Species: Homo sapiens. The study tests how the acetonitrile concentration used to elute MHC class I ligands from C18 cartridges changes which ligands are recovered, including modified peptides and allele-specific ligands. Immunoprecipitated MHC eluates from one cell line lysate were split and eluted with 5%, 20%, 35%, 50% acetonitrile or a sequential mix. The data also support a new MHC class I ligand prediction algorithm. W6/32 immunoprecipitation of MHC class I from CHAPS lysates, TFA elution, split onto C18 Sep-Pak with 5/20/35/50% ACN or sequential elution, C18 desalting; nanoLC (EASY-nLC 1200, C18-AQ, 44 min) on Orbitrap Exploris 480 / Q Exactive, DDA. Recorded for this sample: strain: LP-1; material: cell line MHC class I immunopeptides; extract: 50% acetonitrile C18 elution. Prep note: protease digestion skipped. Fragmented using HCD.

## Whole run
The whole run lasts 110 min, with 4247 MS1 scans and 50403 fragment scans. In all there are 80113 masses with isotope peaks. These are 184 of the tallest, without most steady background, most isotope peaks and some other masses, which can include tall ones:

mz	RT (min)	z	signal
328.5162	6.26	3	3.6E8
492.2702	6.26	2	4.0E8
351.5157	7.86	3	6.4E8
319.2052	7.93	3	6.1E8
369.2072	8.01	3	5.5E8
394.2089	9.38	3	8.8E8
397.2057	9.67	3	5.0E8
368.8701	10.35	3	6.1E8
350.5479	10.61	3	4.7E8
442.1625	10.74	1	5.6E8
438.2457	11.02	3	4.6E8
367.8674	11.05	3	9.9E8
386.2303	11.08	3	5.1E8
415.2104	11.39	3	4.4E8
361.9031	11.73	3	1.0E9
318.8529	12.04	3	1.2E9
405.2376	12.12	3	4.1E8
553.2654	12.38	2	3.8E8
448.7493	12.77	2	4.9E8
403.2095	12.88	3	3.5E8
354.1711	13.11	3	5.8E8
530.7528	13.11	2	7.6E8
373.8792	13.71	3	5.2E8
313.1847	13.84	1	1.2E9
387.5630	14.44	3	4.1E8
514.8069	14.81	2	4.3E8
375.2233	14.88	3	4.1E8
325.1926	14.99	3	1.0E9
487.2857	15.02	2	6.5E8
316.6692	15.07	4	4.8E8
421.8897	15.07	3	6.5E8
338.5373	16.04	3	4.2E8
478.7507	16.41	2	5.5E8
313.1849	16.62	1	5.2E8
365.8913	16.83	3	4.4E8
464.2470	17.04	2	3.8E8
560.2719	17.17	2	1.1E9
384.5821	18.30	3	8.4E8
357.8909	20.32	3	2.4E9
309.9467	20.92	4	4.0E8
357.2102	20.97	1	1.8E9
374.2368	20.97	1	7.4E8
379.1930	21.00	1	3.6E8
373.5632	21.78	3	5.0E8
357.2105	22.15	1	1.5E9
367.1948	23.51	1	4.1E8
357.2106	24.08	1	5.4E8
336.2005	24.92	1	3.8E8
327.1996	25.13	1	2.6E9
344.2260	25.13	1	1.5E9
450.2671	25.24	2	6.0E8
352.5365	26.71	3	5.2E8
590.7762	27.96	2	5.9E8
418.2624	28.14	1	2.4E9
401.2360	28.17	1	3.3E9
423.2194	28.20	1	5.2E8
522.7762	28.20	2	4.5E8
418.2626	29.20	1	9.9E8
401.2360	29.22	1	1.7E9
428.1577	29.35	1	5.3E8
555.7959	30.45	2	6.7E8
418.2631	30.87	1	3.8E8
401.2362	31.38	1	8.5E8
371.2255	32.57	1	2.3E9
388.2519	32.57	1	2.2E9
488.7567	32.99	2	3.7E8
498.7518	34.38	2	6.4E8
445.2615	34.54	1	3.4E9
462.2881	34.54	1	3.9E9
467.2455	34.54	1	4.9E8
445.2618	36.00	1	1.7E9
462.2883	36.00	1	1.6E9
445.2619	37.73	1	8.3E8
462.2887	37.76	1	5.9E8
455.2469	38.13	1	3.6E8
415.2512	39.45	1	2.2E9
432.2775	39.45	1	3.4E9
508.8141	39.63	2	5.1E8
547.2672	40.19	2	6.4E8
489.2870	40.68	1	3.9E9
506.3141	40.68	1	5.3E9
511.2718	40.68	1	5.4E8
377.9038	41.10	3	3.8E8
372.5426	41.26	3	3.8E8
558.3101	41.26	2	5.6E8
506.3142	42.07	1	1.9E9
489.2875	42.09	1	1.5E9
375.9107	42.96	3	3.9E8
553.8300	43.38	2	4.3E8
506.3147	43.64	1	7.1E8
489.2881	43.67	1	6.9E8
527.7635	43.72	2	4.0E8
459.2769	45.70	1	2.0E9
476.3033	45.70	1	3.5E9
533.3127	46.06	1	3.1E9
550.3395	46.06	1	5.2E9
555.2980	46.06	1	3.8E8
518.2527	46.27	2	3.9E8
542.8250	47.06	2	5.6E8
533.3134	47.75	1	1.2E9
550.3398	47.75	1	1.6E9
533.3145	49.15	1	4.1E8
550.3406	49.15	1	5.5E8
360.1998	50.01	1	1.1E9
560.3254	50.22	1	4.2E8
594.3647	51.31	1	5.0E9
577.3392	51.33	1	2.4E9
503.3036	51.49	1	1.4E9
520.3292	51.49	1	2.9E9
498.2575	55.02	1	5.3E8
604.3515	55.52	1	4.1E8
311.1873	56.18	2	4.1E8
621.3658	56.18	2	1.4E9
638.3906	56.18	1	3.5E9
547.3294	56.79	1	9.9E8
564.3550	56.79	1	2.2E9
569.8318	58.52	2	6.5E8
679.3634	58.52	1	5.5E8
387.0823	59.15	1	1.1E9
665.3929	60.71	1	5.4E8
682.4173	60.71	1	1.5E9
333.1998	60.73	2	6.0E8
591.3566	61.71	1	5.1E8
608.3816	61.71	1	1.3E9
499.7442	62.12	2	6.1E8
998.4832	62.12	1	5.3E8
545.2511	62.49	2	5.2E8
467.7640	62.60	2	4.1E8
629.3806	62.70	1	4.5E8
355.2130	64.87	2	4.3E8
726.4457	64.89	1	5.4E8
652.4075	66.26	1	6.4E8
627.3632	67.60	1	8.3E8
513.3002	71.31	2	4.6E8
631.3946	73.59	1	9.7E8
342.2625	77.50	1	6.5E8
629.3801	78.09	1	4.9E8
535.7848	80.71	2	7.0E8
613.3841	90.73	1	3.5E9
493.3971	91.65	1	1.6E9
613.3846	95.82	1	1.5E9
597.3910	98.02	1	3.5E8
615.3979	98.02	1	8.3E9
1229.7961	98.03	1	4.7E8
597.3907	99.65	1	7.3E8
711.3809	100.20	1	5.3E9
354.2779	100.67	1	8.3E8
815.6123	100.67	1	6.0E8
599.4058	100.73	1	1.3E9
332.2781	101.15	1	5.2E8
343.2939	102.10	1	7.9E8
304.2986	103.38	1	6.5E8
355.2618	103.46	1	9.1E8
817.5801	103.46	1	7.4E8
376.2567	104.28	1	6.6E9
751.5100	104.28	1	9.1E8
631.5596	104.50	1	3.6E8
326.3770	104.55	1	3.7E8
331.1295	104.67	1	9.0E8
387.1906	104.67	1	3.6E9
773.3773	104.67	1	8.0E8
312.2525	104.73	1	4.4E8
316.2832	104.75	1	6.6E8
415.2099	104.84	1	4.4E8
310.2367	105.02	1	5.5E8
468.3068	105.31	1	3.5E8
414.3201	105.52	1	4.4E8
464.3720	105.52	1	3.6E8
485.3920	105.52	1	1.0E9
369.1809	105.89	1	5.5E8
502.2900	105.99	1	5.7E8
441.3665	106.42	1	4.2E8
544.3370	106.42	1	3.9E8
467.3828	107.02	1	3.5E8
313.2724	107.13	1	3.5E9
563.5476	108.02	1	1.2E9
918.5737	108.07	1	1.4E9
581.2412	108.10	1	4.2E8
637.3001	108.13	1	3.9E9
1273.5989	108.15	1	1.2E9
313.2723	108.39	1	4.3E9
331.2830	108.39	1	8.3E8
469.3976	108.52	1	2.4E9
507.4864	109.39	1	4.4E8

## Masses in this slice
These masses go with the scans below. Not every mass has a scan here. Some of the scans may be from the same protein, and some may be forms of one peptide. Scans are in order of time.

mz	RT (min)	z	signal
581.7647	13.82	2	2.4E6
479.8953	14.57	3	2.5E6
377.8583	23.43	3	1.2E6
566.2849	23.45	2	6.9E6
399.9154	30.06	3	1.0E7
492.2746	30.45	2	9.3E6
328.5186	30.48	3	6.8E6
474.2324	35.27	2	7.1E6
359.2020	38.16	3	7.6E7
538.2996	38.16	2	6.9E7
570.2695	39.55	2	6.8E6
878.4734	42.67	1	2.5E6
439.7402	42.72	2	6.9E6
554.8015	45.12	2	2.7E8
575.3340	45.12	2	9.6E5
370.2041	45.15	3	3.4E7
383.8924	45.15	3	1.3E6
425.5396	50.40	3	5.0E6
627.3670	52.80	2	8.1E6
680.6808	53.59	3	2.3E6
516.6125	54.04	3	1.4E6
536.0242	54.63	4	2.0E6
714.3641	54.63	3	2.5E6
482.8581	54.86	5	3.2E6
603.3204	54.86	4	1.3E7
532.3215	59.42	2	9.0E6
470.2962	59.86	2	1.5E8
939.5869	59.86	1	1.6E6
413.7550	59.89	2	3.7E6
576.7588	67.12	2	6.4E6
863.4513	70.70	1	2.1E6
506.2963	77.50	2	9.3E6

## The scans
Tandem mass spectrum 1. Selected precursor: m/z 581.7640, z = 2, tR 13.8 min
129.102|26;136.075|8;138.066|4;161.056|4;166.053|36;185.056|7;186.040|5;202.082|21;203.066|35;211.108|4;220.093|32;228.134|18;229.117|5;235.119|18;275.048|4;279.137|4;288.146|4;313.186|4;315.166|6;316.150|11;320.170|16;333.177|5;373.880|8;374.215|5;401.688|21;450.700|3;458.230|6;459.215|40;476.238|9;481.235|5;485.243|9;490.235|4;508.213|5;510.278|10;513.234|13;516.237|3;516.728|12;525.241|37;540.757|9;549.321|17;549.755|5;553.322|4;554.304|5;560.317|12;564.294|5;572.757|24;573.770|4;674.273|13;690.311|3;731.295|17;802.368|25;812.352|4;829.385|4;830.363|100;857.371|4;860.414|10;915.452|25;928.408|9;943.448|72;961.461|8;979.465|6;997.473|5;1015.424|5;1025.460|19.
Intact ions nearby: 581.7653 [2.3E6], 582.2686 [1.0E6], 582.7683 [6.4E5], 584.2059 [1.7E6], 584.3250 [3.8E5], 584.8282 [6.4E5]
Assignments: [(136.075, "immonium Y"), (166.053, "y1"), (235.119, "b2"), (279.137, "y2"), (288.146, "b3-H2O"), (481.235, "y9-CH4SO++"), (490.235, "b9-H2O++"), (513.234, "y9++"), (572.757, "precursor-H2O++"), (857.371, "y7"), (928.408, "y8"), (961.461, "y9-CH4SO"), (979.465, "b9-H2O"), (997.473, "b9"), (1025.460, "y9")]
Ranking:
1. HPADKDYGLM[Oxidation]	high, 99%

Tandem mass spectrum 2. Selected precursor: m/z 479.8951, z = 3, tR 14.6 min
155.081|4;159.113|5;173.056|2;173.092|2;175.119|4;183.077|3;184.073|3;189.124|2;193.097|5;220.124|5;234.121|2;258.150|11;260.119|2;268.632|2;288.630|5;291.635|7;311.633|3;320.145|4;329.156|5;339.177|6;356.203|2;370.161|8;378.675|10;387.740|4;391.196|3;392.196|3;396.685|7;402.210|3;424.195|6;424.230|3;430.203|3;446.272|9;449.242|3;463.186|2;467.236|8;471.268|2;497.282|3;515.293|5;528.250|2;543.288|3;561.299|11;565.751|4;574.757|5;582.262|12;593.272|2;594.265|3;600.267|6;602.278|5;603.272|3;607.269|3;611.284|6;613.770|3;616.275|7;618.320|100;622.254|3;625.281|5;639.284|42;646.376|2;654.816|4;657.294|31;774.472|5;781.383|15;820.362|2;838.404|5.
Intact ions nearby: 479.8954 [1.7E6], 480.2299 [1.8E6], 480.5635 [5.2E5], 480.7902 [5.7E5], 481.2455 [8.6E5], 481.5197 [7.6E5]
Assignments: [(173.056, "internal DG"), (173.092, "a2"), (183.077, "b2-H2O"), (189.124, "y2"), (234.121, "b4-H2O++"), (291.635, "b5-H2O++"), (320.145, "b6-H2O++"), (329.156, "internal GDR"), (339.177, "b3-H2O"), (356.203, "internal ARQ"), (391.196, "y7++"), (430.203, "internal GDRT"), (446.272, "y4"), (467.236, "b4-H2O"), (543.288, "y5-H2O"), (561.299, "y5"), (565.751, "b10-H2O++"), (574.757, "b10++"), (582.262, "b5-H2O"), (600.267, "b5"), (616.275, "b11-H2O++"), (618.320, "y6"), (625.281, "b11++"), (639.284, "b6-H2O"), (654.816, "y12++"), (657.294, "b6"), (781.383, "y7"), (820.362, "b7"), (838.404, "y8")]
Ranking:
1. EARQDGYGDRTLG	high, 99%

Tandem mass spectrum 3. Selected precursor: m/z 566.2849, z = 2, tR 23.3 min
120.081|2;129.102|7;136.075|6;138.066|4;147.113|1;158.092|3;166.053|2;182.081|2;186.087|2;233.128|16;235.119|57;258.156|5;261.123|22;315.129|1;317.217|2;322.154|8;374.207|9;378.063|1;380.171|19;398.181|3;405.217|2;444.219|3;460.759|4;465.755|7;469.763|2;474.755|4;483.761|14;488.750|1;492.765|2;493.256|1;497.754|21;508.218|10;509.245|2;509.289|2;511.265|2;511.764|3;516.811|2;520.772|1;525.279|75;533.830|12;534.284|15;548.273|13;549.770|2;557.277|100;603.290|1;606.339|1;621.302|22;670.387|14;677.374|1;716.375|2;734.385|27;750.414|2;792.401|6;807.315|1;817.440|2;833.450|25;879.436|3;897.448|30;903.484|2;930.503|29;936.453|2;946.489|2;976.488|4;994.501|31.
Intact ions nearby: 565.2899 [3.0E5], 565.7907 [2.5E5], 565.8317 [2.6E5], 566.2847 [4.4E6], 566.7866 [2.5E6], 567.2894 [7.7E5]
Assignments: [(136.075, "immonium Y"), (166.053, "y1"), (233.128, "internal PY-CO"), (235.119, "b2"), (258.156, "y2-CH4SO"), (261.123, "internal PY"), (322.154, "y2"), (374.207, "internal PYI"), (380.171, "b3-H2O"), (398.181, "b3"), (444.219, "y4-CH4SO"), (465.755, "y8-CH4SO++"), (474.755, "b8-H2O++"), (483.761, "b8++"), (488.750, "y8-H2O++"), (493.256, "b4-H2O"), (497.754, "y8++"), (508.218, "y4"), (511.265, "b4"), (534.284, "precursor-CH4SO++"), (557.277, "precursor-H2O++"), (603.290, "y5-H2O"), (606.339, "b5-H2O"), (621.302, "y5"), (670.387, "y6-CH4SO"), (677.374, "b6-H2O"), (716.375, "y6-H2O"), (734.385, "y6"), (792.401, "b7-H2O"), (833.450, "y7-CH4SO"), (879.436, "y7-H2O"), (897.448, "y7"), (930.503, "y8-CH4SO"), (976.488, "y8-H2O"), (994.501, "y8")]
Ranking:
1. HPYILADRM[Oxidation]	high, 99%

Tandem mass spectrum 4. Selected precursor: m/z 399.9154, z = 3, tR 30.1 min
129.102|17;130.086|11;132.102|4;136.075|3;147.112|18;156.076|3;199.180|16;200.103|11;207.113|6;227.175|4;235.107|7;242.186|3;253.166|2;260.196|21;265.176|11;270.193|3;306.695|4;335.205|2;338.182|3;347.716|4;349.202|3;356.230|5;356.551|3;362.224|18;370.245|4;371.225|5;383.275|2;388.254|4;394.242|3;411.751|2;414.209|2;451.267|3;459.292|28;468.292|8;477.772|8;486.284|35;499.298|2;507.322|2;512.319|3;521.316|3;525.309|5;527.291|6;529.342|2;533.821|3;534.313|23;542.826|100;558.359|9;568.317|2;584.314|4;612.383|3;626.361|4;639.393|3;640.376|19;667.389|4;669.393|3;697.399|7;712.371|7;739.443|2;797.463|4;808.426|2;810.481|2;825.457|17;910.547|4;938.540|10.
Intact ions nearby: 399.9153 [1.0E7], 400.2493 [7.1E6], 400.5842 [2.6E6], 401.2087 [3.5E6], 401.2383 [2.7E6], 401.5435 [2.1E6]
Assignments: [(129.102, "y1-H2O"), (130.086, "y1-NH3"), (147.112, "y1"), (199.180, "a2"), (200.103, "internal AQ"), (227.175, "b2"), (242.186, "y2-H2O"), (260.196, "y2"), (270.193, "internal LR"), (370.245, "y3-H2O"), (371.225, "y3-NH3"), (383.275, "b3"), (388.254, "y3"), (394.242, "precursor-NH3+++"), (414.209, "internal REQ"), (459.292, "y4"), (477.772, "y8-NH3++"), (486.284, "y8++"), (512.319, "b4"), (527.291, "internal LREQ"), (533.821, "y9-H2O++"), (534.313, "y9-NH3++"), (542.826, "y9++"), (558.359, "y5"), (612.383, "a5"), (640.376, "b5"), (669.393, "y6-NH3"), (739.443, "b6"), (810.481, "b7"), (910.547, "a8"), (938.540, "b8")]
Ranking:
1. LLREQVAQLK	high, 99%

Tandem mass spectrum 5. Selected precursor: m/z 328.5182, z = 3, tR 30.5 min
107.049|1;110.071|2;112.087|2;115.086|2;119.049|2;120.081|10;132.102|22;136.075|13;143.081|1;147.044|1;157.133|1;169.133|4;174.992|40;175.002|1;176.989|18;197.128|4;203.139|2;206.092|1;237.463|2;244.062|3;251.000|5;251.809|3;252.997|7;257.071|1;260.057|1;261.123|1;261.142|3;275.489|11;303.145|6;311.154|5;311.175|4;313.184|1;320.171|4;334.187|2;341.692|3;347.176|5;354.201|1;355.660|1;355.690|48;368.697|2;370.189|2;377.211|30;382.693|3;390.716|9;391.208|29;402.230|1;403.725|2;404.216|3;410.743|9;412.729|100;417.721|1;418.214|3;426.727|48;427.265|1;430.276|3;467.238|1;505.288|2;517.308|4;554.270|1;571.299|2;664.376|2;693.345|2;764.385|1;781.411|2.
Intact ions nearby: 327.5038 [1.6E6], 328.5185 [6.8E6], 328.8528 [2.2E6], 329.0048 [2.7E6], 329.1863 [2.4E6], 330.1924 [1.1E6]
Assignments: [(112.087, "immonium R-NH3"), (115.086, "internal AA-CO"), (120.081, "immonium F"), (132.102, "y1"), (136.075, "immonium Y"), (143.081, "internal AA"), (203.139, "y2"), (303.145, "b2-NH3"), (320.171, "b2"), (347.176, "b5-NH3++"), (355.690, "b5++"), (382.693, "b6-NH3++"), (391.208, "b6++"), (402.230, "y7-NH3++"), (410.743, "y7++"), (417.721, "b7-H2O++"), (418.214, "b7-NH3++"), (426.727, "b7++"), (430.276, "y4"), (467.238, "b3"), (517.308, "y5"), (554.270, "b4"), (664.376, "y6"), (693.345, "b5-NH3"), (764.385, "b6-NH3"), (781.411, "b6")]
Ranking:
1. YRFSRAAL	high, 99%

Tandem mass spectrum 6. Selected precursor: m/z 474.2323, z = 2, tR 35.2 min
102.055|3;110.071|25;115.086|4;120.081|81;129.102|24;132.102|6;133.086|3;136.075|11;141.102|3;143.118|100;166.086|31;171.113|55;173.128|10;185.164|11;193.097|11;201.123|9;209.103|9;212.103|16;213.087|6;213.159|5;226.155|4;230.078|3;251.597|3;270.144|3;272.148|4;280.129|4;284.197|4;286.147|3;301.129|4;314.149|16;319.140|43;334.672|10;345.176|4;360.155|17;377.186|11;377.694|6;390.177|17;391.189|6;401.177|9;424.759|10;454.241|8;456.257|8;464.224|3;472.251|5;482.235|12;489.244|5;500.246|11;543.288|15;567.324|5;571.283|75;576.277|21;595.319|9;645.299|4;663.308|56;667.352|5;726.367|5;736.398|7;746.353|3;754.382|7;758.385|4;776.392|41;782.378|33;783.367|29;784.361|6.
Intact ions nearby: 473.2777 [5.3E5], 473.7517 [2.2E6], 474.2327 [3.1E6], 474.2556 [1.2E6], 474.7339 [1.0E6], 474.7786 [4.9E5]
Assignments: [(102.055, "immonium E"), (120.081, "immonium F"), (166.086, "y1"), (280.129, "y2"), (286.147, "b5++"), (334.672, "b6++"), (360.155, "y3-NH3"), (401.177, "b3"), (456.257, "internal ERVA"), (472.251, "a4"), (482.235, "b4-H2O"), (500.246, "b4"), (543.288, "a5"), (571.283, "b5"), (754.382, "a7"), (782.378, "b7")]
Ranking:
1. DERVAPNF	high, 98%

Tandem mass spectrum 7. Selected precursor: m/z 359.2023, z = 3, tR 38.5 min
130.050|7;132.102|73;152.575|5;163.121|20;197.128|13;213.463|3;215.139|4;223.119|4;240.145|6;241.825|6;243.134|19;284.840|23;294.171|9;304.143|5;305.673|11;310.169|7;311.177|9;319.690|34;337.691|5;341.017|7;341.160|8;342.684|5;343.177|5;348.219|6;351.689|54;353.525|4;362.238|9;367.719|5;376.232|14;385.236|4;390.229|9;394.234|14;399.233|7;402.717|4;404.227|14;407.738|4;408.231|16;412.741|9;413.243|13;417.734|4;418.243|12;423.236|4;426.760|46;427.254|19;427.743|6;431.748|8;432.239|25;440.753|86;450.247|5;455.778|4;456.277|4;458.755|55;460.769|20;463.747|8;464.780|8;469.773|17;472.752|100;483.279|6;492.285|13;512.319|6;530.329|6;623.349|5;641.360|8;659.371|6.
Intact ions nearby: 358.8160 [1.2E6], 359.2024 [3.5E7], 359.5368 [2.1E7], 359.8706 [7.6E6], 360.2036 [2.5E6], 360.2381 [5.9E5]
Assignments: [(132.102, "y1"), (152.575, "b2++"), (240.145, "b2-CH4SO"), (243.134, "y2-H2O"), (304.143, "b2"), (342.684, "b5-H2O++"), (343.177, "b5-NH3++"), (351.689, "b5++"), (353.525, "precursor-NH3+++"), (399.233, "internal RLE"), (408.231, "b6++"), (455.778, "y7-H2O++"), (456.277, "y7-H2O++ isotope"), (463.747, "b7-H2O++"), (464.780, "y7++"), (472.752, "b7++"), (512.319, "y4-H2O"), (530.329, "y4"), (641.360, "y5-H2O"), (659.371, "y5")]
Ranking:
1. M[Oxidation]RLERLEL	high, 99%

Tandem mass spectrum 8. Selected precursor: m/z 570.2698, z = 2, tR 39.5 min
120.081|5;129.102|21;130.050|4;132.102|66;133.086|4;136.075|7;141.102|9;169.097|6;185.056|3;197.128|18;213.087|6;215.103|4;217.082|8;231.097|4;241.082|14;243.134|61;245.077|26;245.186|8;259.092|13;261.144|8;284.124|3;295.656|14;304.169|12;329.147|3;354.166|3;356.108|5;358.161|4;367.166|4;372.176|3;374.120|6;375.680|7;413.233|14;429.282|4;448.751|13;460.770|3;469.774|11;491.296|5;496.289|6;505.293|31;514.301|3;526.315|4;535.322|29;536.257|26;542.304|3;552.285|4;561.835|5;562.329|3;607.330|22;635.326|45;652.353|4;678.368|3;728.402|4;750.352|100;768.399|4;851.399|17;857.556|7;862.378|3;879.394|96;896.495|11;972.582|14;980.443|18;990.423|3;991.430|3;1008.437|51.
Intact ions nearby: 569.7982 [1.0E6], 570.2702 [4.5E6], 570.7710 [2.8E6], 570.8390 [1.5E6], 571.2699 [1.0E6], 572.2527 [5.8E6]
Assignments: [(132.102, "y1"), (215.103, "internal VD"), (217.082, "internal DE-CO"), (231.097, "internal EE-CO"), (241.082, "internal EE-H2O"), (243.134, "y2-H2O"), (245.077, "internal DE"), (259.092, "internal EE"), (261.144, "y2"), (329.147, "internal NVD"), (356.108, "internal DEE-H2O"), (367.166, "b7-NH3++"), (372.176, "y3-H2O"), (374.120, "internal DEE"), (375.680, "b7++"), (536.257, "b5"), (607.330, "a6"), (635.326, "b6"), (750.352, "b7"), (851.399, "a8"), (879.394, "b8"), (980.443, "a9"), (990.423, "b9-H2O"), (991.430, "b9-H2O isotope"), (1008.437, "b9")]
Ranking:
1. [Gln->pyro-Glu]-QPRGNVDEEL	high, 99%

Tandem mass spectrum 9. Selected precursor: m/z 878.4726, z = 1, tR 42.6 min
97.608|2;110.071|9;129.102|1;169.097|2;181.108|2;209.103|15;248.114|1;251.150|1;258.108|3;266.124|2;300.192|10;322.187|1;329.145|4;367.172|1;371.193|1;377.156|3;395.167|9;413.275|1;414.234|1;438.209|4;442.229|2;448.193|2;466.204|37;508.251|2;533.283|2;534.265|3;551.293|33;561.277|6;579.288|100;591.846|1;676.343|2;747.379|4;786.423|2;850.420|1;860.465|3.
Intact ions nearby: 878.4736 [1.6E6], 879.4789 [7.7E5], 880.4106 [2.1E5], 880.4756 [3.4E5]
Assignments: [(110.071, "immonium H"), (169.097, "internal PA"), (181.108, "a2"), (209.103, "b2"), (258.108, "internal AGE"), (266.124, "b3"), (300.192, "y3"), (329.145, "internal AGEA"), (367.172, "a4"), (371.193, "internal GEAI"), (377.156, "b4-H2O"), (395.167, "b4"), (413.275, "y4"), (438.209, "a5"), (448.193, "b5-H2O"), (466.204, "b5"), (551.293, "a6"), (561.277, "b6-H2O"), (579.288, "b6"), (676.343, "b7"), (747.379, "b8"), (860.465, "precursor-H2O")]
Ranking:
1. HAGEAIPAL	high, 99%

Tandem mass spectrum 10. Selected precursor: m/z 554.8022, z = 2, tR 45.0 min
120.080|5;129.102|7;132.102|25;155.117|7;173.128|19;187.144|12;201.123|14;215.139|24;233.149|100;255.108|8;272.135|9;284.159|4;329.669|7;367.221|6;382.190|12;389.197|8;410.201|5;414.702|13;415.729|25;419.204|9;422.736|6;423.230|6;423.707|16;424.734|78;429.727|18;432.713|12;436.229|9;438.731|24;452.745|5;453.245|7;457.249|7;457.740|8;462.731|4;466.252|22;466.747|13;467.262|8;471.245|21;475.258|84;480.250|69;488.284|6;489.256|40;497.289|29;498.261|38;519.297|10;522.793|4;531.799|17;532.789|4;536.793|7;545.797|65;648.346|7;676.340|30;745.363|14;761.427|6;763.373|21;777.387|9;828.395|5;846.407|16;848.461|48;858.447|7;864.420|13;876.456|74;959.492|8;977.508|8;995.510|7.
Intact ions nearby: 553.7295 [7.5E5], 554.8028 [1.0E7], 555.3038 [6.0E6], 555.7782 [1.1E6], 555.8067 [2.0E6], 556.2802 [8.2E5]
Assignments: [(120.080, "immonium F"), (132.102, "y1"), (173.128, "internal SL-CO"), (201.123, "internal SL"), (215.139, "y2-H2O"), (233.149, "y2"), (255.108, "b2-NH3"), (272.135, "b2"), (329.669, "b5-H2O++"), (382.190, "b6++"), (419.204, "b3"), (429.727, "b7-H2O++"), (438.731, "b7++"), (480.250, "b8-H2O++"), (488.284, "y8-H2O++"), (489.256, "b8++"), (497.289, "y8++"), (545.797, "precursor-H2O++"), (648.346, "a5"), (676.340, "b5"), (745.363, "b6-H2O"), (763.373, "b6"), (848.461, "a7"), (858.447, "b7-H2O"), (876.456, "b7"), (959.492, "b8-H2O"), (977.508, "b8")]
Ranking:
1. DRFKESLTL	high, 99%

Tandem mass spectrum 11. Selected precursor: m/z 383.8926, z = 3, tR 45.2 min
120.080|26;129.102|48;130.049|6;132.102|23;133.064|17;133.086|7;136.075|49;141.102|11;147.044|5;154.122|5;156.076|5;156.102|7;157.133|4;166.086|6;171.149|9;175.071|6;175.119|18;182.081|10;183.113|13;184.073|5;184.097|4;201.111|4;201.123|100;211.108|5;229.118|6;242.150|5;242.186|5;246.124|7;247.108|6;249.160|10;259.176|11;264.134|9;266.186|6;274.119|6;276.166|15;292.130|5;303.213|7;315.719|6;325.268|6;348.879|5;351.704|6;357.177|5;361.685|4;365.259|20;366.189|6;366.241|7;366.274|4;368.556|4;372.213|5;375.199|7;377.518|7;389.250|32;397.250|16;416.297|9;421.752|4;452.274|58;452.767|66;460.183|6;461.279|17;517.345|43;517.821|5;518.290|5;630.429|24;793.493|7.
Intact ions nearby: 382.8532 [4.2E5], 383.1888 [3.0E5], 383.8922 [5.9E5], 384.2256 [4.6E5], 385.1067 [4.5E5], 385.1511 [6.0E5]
Assignments: [(136.075, "immonium Y"), (175.119, "y1"), (201.123, "a2"), (211.108, "b2-H2O"), (229.118, "b2"), (242.150, "internal LQ"), (242.186, "internal IK"), (259.176, "y4++"), (264.134, "internal QY-CO"), (276.166, "y2"), (292.130, "internal QY"), (315.719, "y5++"), (357.177, "b3"), (389.250, "y3"), (397.250, "y6++"), (452.274, "y7-H2O++"), (452.767, "y7-NH3++"), (461.279, "y7++"), (517.345, "y4"), (517.821, "y8++"), (630.429, "y5"), (793.493, "y6")]
Ranking:
1. DLQYIKITR	high, 99%

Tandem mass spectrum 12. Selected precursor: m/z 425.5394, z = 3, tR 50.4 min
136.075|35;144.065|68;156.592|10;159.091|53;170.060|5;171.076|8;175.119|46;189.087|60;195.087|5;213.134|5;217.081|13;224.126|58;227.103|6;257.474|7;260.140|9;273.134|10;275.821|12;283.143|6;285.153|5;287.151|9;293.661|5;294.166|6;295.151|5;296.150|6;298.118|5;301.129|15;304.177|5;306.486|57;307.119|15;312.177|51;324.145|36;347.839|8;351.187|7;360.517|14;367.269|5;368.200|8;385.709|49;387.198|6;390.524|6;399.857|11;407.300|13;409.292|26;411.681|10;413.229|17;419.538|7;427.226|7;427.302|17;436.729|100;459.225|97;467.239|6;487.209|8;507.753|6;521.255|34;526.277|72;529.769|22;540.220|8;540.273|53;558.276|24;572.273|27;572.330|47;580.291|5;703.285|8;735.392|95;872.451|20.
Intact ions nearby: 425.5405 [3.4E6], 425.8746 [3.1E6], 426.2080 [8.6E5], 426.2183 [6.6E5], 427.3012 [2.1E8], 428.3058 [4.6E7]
Assignments: [(136.075, "immonium Y"), (156.592, "y2++"), (159.091, "immonium W"), (175.119, "y1"), (189.087, "a2"), (213.134, "y3++"), (217.081, "b2"), (273.134, "internal HY-CO"), (294.166, "y2-H2O"), (295.151, "y2-NH3"), (296.150, "internal WH-CO"), (301.129, "internal HY"), (312.177, "y2"), (324.145, "internal WH"), (368.200, "y5++"), (387.198, "y8+++"), (419.538, "precursor-H2O+++"), (436.729, "y6++"), (487.209, "internal WHY"), (521.255, "y7-NH3++"), (529.769, "y7++"), (540.220, "b4"), (572.330, "y4"), (580.291, "y8++"), (703.285, "b5"), (735.392, "y5"), (872.451, "y6")]
Ranking:
1. DTWHYFLHR	high, 99%

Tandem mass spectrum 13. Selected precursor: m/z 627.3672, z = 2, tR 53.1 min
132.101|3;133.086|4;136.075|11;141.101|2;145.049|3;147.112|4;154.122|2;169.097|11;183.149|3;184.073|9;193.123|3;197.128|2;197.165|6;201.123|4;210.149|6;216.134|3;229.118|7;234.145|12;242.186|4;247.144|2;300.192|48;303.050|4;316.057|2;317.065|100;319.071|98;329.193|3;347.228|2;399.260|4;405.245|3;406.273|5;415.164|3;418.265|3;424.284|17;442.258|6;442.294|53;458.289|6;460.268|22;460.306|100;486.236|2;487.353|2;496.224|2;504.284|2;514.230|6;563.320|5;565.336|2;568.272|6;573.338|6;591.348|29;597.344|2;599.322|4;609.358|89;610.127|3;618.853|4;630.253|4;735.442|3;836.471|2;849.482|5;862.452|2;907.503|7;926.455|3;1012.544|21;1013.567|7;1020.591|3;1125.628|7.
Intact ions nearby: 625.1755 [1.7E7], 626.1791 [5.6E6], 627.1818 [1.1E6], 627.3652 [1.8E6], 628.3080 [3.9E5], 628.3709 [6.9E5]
Assignments: [(136.075, "immonium Y"), (147.112, "y1"), (216.134, "y2-H2O"), (234.145, "y2"), (242.186, "b2"), (347.228, "y3"), (405.245, "b3"), (418.265, "y4"), (563.320, "y10++"), (565.336, "y5"), (618.853, "precursor-NH3++"), (735.442, "y7"), (836.471, "b7"), (849.482, "y8"), (907.503, "b8"), (1012.544, "y9"), (1020.591, "b9"), (1125.628, "y10")]
Ranking:
1. KIYNGLFAISK	fairly high, 90%

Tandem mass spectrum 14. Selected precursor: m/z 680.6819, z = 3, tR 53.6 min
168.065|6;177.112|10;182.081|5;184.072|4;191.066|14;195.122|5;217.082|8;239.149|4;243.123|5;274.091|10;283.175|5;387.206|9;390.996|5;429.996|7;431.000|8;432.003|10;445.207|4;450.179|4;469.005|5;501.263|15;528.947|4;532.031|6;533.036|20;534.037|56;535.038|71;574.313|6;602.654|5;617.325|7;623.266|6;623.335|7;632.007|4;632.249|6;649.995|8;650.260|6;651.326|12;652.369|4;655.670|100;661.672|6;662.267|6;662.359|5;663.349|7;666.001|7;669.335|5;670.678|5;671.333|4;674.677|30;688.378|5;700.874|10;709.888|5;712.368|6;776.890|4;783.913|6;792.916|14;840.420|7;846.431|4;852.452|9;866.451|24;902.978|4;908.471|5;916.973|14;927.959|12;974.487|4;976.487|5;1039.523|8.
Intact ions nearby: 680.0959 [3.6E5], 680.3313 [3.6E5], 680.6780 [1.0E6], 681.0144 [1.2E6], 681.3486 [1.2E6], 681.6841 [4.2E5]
Assignments: [(191.066, "y2"), (387.206, "b6++"), (501.263, "b8++"), (623.266, "y6"), (674.677, "precursor-H2O+++"), (700.874, "b11-NH3++"), (712.368, "y12++"), (776.890, "y13++"), (792.916, "b13-NH3++"), (846.431, "y14-NH3++"), (866.451, "b14-NH3++"), (916.973, "b15-NH3++"), (927.959, "y15-NH3++"), (974.487, "b16-NH3++"), (976.487, "y16-NH3++"), (1039.523, "y9")]
Ranking:
1. APYRERVEFLRPSFTDG	fairly high, 90%

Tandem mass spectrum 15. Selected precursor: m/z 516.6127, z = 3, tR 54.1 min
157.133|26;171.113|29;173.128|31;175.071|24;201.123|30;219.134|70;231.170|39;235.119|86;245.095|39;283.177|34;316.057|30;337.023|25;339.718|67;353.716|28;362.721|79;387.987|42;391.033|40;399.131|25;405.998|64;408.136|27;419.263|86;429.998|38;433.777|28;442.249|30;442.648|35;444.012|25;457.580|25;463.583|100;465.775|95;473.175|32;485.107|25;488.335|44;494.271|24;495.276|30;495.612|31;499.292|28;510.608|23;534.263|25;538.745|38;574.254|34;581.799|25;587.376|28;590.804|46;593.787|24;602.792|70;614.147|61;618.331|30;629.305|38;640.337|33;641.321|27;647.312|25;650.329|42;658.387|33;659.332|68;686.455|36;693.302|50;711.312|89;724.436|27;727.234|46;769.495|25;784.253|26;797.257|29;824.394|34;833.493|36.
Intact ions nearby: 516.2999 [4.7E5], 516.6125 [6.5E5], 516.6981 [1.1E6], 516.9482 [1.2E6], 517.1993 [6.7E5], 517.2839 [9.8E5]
Assignments: [(231.170, "y2"), (235.119, "b2"), (353.716, "y6-H2O++"), (362.721, "y6++"), (419.263, "y7++"), (494.271, "internal IHDK"), (495.276, "precursor-CH4SO+++"), (495.612, "precursor-CH4SO+++ isotope"), (510.608, "precursor-H2O+++"), (538.745, "b9++"), (574.254, "internal PM[Oxidation]LTD"), (587.376, "y5"), (593.787, "b10-H2O++"), (602.792, "b10++"), (647.312, "b6-CH4SO"), (650.329, "b11-H2O++"), (659.332, "b11++"), (693.302, "b6-H2O"), (711.312, "b6"), (724.436, "y6"), (824.394, "b7")]
Ranking:
1. HPM[Oxidation]LTDIHDKLVL	high, 99%

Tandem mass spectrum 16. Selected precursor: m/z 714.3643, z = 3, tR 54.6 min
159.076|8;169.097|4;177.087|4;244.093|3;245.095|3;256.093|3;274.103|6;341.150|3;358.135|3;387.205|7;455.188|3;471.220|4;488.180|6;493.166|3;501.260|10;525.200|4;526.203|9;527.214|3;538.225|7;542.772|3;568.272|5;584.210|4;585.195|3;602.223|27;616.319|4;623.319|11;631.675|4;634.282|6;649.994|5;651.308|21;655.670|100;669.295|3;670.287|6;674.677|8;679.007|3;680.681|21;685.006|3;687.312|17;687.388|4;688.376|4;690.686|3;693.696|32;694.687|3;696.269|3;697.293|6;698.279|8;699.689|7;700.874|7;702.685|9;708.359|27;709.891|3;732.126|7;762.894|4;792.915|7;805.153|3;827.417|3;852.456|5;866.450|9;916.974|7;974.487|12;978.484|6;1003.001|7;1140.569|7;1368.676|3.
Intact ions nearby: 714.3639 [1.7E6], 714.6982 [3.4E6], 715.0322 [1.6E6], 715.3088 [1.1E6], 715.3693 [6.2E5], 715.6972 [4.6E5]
Compared with scan 14, the neutral mass is about 101.05 Da heavier. Recurring here: that scan's b6++ and b8++. Moved by the same mass, divided by the ion's charge: scan 14's y9 to 1140.569 (y10 here), y12++ to 762.894 (y13++ here), y13++ to 827.417 (y14++ here).
Assignments: [(159.076, "y2-H2O"), (169.097, "b2"), (177.087, "y2"), (274.103, "y3-H2O"), (387.205, "b6++"), (501.260, "b8++"), (690.686, "y17+++"), (700.874, "b11-NH3++"), (708.359, "precursor-H2O+++"), (762.894, "y13++"), (792.915, "b13-NH3++"), (827.417, "y14++"), (866.450, "b14-NH3++"), (916.974, "b15-NH3++"), (974.487, "b16-NH3++"), (978.484, "y16-NH3++"), (1003.001, "b17-NH3++"), (1140.569, "y10"), (1368.676, "y12")]
Ranking:
1. APYRERVEFLRPSFTDGT	fairly high, 90%

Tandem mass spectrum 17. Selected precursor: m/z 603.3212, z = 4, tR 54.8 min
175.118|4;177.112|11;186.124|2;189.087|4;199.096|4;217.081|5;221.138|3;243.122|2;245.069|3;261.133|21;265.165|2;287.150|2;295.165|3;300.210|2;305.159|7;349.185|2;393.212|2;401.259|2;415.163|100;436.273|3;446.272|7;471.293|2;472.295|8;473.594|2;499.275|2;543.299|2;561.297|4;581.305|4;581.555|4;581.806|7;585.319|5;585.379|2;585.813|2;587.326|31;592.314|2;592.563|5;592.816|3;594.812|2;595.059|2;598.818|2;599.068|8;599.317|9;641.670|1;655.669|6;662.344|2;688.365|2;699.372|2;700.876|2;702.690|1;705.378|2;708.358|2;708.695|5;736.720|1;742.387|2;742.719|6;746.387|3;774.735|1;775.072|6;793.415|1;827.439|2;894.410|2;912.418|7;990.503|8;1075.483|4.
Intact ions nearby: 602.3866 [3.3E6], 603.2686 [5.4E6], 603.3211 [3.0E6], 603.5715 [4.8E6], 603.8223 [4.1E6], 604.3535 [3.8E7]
Assignments: [(175.118, "y1"), (186.124, "y3-H2O++"), (446.272, "y4"), (561.297, "y5"), (598.818, "precursor-H2O++++"), (599.068, "precursor-NH3++++"), (599.317, "precursor-NH3++++ isotope"), (641.670, "y16+++"), (655.669, "b16+++"), (662.344, "y6"), (700.876, "b11-NH3++"), (705.378, "y12++"), (708.358, "b18+++")]
Ranking:
1. APYRERVEFLRPSFTDGTIR	fairly high, 90%

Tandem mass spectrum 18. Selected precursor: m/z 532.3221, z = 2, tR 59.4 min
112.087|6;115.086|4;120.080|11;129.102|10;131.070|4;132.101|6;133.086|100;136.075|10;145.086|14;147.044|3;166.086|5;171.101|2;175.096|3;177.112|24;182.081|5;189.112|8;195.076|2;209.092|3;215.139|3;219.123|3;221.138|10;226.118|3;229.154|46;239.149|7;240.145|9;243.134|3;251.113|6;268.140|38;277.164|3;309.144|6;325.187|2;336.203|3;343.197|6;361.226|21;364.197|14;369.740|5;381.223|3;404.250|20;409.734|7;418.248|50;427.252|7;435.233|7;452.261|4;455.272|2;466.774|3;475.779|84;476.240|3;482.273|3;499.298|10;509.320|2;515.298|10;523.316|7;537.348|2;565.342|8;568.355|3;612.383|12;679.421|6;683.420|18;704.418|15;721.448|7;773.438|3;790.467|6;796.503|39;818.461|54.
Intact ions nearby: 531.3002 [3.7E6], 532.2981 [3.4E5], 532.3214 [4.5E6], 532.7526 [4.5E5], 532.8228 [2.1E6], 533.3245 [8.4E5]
Assignments: [(112.087, "immonium R-NH3"), (132.101, "y1"), (229.154, "y2"), (240.145, "a2"), (251.113, "b2-NH3"), (268.140, "b2"), (325.187, "y3-H2O"), (343.197, "y3"), (361.226, "b6++"), (364.197, "b3-NH3"), (381.223, "b3"), (409.734, "b7-NH3++"), (418.248, "b7++"), (435.233, "b4-NH3"), (452.261, "b4"), (455.272, "internal ALRN"), (466.774, "b8++"), (482.273, "y4-NH3"), (499.298, "y4"), (523.316, "precursor-H2O++"), (537.348, "a5"), (565.342, "b5"), (612.383, "y5"), (683.420, "y6"), (704.418, "b6-NH3"), (721.448, "b6"), (796.503, "y7"), (818.461, "b7-NH3")]
Ranking:
1. [Gln->pyro-Glu]-QRLALRNPL	high, 99%

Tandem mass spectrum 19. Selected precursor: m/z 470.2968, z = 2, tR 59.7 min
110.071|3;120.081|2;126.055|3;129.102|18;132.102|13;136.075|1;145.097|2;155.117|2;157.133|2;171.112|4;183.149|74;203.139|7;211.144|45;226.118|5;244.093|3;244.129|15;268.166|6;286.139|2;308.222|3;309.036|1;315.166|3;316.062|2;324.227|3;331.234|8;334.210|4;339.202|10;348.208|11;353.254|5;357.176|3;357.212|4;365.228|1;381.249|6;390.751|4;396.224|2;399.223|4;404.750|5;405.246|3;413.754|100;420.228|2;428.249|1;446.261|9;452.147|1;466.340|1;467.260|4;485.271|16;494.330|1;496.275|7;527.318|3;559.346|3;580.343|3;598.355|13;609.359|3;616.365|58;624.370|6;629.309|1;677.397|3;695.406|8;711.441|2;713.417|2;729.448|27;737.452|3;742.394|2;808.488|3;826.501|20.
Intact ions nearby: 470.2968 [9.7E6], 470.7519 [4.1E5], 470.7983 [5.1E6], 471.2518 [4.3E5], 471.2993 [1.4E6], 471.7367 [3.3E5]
Assignments: [(132.102, "y1"), (171.112, "internal IG"), (183.149, "a2"), (203.139, "y2"), (211.144, "b2"), (244.129, "internal DK"), (268.166, "internal PIG"), (286.139, "internal GID"), (315.166, "internal DKA"), (324.227, "b3"), (331.234, "y3"), (353.254, "a4"), (357.212, "internal IDK"), (365.228, "y7++"), (381.249, "b4"), (399.223, "internal IGID"), (404.750, "b8++"), (413.754, "y8++"), (428.249, "y4-H2O"), (446.261, "y4"), (466.340, "a5"), (494.330, "b5"), (496.275, "internal PIGID"), (559.346, "y5"), (598.355, "y6-H2O"), (609.359, "b6"), (616.365, "y6"), (624.370, "internal PIGIDK"), (711.441, "y7-H2O"), (729.448, "y7"), (737.452, "b7"), (808.488, "b8"), (826.501, "y8")]
Ranking:
1. IPIGIDKAL	high, 99%

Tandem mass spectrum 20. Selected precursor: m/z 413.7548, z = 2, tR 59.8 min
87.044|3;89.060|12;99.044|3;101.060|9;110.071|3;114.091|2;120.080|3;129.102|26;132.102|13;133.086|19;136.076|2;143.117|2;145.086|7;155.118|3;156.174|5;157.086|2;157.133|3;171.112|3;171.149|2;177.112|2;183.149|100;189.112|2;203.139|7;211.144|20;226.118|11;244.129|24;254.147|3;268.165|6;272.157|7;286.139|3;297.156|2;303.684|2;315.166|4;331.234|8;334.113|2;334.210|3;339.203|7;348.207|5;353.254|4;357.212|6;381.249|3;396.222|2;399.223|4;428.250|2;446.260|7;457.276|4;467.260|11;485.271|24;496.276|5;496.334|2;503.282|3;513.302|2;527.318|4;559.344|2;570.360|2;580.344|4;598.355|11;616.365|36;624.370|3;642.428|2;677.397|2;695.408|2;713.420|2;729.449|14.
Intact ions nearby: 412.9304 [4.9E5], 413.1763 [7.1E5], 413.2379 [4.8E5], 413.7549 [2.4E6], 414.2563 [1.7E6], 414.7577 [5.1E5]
Relative to scan 19, the neutral mass is about 113.08 Da lighter. The peaks in common include that scan's y1, y2, y3, y4, y5, y6 and y7. Moved by the same mass: that scan's b3 to 211.144 (b2 here), b4 to 268.165 (b3 here), b5 to 381.249 (b4 here), b6 to 496.276 (b5 here), b7 to 624.370 (b6 here).
Assignments: [(114.091, "y1-H2O"), (132.102, "y1"), (143.117, "internal IG-CO"), (171.112, "internal IG"), (183.149, "a2"), (203.139, "y2"), (211.144, "b2"), (244.129, "internal DK"), (268.165, "b3"), (286.139, "internal GID"), (303.684, "b6-H2O++"), (315.166, "internal DKA"), (331.234, "y3"), (339.203, "b7-H2O++"), (348.207, "b7++"), (353.254, "a4"), (357.212, "internal IDK"), (381.249, "b4"), (399.223, "internal IGID"), (428.250, "y4-H2O"), (446.260, "y4"), (496.276, "b5"), (559.344, "y5"), (598.355, "y6-H2O"), (616.365, "y6"), (624.370, "b6"), (677.397, "b7-H2O"), (695.408, "b7"), (729.449, "y7")]
Ranking:
1. PIGIDKAL	high, 99%

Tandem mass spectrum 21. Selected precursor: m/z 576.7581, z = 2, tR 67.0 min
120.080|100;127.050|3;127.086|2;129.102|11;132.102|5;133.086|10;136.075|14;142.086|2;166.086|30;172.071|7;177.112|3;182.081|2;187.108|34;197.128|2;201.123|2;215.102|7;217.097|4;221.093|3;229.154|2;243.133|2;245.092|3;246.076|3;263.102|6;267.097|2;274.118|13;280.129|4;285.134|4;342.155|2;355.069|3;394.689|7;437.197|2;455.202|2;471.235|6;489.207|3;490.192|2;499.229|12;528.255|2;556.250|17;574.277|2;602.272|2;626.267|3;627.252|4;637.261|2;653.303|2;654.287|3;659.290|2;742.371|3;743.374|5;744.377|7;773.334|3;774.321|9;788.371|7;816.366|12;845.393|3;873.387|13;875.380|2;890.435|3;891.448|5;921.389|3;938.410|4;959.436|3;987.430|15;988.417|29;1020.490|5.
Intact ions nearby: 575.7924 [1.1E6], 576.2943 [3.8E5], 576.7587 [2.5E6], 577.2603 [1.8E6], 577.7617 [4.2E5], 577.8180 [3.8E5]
Assignments: [(120.080, "immonium F"), (136.075, "immonium Y"), (166.086, "y1"), (172.071, "internal GN"), (187.108, "a2"), (215.102, "b2"), (221.093, "internal YG"), (263.102, "y2-NH3"), (280.129, "y2"), (285.134, "internal FH"), (342.155, "internal FHG"), (437.197, "b8++"), (455.202, "internal HGPY"), (471.235, "a4"), (499.229, "b4"), (528.255, "a5"), (556.250, "b5"), (637.261, "y6-NH3"), (653.303, "b6"), (654.287, "y6"), (774.321, "y7-NH3"), (788.371, "a7"), (816.366, "b7"), (845.393, "a8"), (873.387, "b8"), (921.389, "y8-NH3"), (938.410, "y8"), (959.436, "a9"), (987.430, "b9")]
Ranking:
1. DVFHGPYGNF	high, 99%

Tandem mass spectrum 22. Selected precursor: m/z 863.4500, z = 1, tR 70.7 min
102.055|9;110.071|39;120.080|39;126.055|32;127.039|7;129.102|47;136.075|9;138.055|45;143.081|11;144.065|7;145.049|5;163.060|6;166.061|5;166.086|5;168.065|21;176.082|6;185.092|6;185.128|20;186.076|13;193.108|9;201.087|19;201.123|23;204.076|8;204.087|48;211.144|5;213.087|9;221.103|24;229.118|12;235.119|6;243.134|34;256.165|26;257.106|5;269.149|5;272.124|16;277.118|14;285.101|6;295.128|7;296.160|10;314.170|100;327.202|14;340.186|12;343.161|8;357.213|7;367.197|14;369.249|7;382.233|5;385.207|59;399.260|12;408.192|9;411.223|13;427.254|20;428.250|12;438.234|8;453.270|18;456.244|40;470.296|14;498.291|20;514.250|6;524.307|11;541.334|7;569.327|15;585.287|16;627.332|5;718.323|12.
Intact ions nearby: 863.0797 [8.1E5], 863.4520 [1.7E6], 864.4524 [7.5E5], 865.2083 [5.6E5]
Assignments: [(102.055, "immonium E"), (120.080, "immonium F"), (166.086, "y1"), (243.134, "b2"), (256.165, "internal ALA"), (272.124, "internal AAE"), (277.118, "y2-H2O"), (295.128, "y2"), (314.170, "b3"), (327.202, "internal ALAA"), (385.207, "internal EALA"), (399.260, "a4"), (427.254, "b4"), (470.296, "a5"), (498.291, "b5"), (541.334, "a6"), (569.327, "b6")]
Ranking:
1. LEALAAEF	low, 50%
2. LAAELAEF	low, 45%

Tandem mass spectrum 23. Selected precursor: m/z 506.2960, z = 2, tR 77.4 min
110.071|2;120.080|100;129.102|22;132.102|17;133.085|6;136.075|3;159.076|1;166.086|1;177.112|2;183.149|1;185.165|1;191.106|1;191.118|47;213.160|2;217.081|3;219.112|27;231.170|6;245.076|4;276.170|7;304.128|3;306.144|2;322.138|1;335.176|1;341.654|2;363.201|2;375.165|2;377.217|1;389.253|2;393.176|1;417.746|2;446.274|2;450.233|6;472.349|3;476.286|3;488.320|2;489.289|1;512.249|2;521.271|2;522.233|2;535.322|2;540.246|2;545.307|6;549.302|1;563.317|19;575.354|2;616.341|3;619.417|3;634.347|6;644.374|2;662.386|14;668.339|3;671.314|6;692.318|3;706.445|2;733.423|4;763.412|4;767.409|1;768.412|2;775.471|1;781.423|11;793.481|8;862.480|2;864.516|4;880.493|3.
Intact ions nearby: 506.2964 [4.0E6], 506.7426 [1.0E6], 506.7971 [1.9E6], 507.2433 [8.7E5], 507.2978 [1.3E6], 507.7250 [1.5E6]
Assignments: [(120.080, "immonium F"), (132.102, "y1"), (159.076, "internal AS"), (191.118, "a2"), (213.160, "y2-H2O"), (219.112, "b2"), (231.170, "y2"), (276.170, "internal FK"), (304.128, "internal SSF-H2O"), (306.144, "b3"), (322.138, "internal SSF"), (363.201, "internal SFK"), (375.165, "b4-H2O"), (389.253, "internal FKI"), (393.176, "b4"), (450.233, "internal SSFK"), (472.349, "y4"), (476.286, "internal SFKI"), (488.320, "internal FKIV"), (512.249, "a5"), (522.233, "b5-H2O"), (540.246, "b5"), (619.417, "y5"), (668.339, "b6"), (706.445, "y6"), (763.412, "b7-H2O"), (775.471, "y7-H2O"), (781.423, "b7"), (793.481, "y7"), (862.480, "b8-H2O"), (864.516, "y8"), (880.493, "b8")]
Ranking:
1. FASSFKIVL	high, 99%

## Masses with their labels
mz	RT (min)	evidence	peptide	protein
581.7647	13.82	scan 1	HPADKDYGLM[Oxidation]	PPP1R2
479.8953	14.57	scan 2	EARQDGYGDRTLG	NECTIN1
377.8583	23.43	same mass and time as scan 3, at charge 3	HPYILADRM[Oxidation]	BMS1
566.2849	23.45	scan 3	HPYILADRM[Oxidation]	BMS1
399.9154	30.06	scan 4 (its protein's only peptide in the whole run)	LLREQVAQLK	JUNB (or a close relative) (rests on one peptide)
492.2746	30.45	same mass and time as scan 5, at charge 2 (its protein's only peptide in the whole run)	YRFSRAAL	TOMM22 (rests on one peptide)
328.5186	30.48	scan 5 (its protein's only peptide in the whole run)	YRFSRAAL	TOMM22 (rests on one peptide)
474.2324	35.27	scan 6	DERVAPNF	RSF1
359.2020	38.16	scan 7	M[Oxidation]RLERLEL	SUN2
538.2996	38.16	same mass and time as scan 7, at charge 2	M[Oxidation]RLERLEL	SUN2
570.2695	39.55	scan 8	[Gln->pyro-Glu]-QPRGNVDEEL	PPP1R2
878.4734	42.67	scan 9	HAGEAIPAL	IPO4
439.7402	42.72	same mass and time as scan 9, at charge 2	HAGEAIPAL	IPO4
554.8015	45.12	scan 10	DRFKESLTL	NECTIN1
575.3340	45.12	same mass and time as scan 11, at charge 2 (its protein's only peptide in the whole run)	DLQYIKITR	CNNM4 (rests on one peptide)
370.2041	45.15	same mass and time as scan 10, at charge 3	DRFKESLTL	NECTIN1
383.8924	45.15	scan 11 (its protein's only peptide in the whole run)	DLQYIKITR	CNNM4 (rests on one peptide)
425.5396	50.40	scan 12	DTWHYFLHR	MSMO1
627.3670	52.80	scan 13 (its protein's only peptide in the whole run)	KIYNGLFAISK	KIF14 (rests on one peptide)
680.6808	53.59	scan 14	APYRERVEFLRPSFTDG	NECTIN1
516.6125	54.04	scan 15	HPM[Oxidation]LTDIHDKLVL	MKLN1
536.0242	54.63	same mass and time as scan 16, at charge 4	APYRERVEFLRPSFTDGT	NECTIN1
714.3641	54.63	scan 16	APYRERVEFLRPSFTDGT	NECTIN1
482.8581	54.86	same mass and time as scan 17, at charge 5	APYRERVEFLRPSFTDGTIR	NECTIN1
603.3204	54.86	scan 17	APYRERVEFLRPSFTDGTIR	NECTIN1
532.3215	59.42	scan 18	[Gln->pyro-Glu]-QRLALRNPL	ICA1
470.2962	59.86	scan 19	IPIGIDKAL	FKBP5
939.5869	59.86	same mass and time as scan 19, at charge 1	IPIGIDKAL	FKBP5
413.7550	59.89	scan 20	PIGIDKAL	FKBP5
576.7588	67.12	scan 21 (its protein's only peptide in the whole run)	DVFHGPYGNF	DIPK1A (rests on one peptide)
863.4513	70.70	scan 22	LEALAAEF (uncertain)	SUN2, if the peptide is right
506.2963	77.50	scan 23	FASSFKIVL	CIB1

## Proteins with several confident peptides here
- Scans 1 and 8: 2 peptides of Protein phosphatase inhibitor 2 (PPP1R2, P41236). These scans cover residues 31-40 and 57-66 of its 205 residues.
- Scans 2, 10, 14, 16 and 17: 5 peptides of Nectin-1 (NECTIN1, Q15223). These scans cover residues 91-110, 233-241 and 475-487 of its 517 residues.
- Scans 19 and 20: 2 peptides of Peptidyl-prolyl cis-trans isomerase FKBP5 (FKBP5, Q13451). These scans cover residues 198-206 of its 457 residues.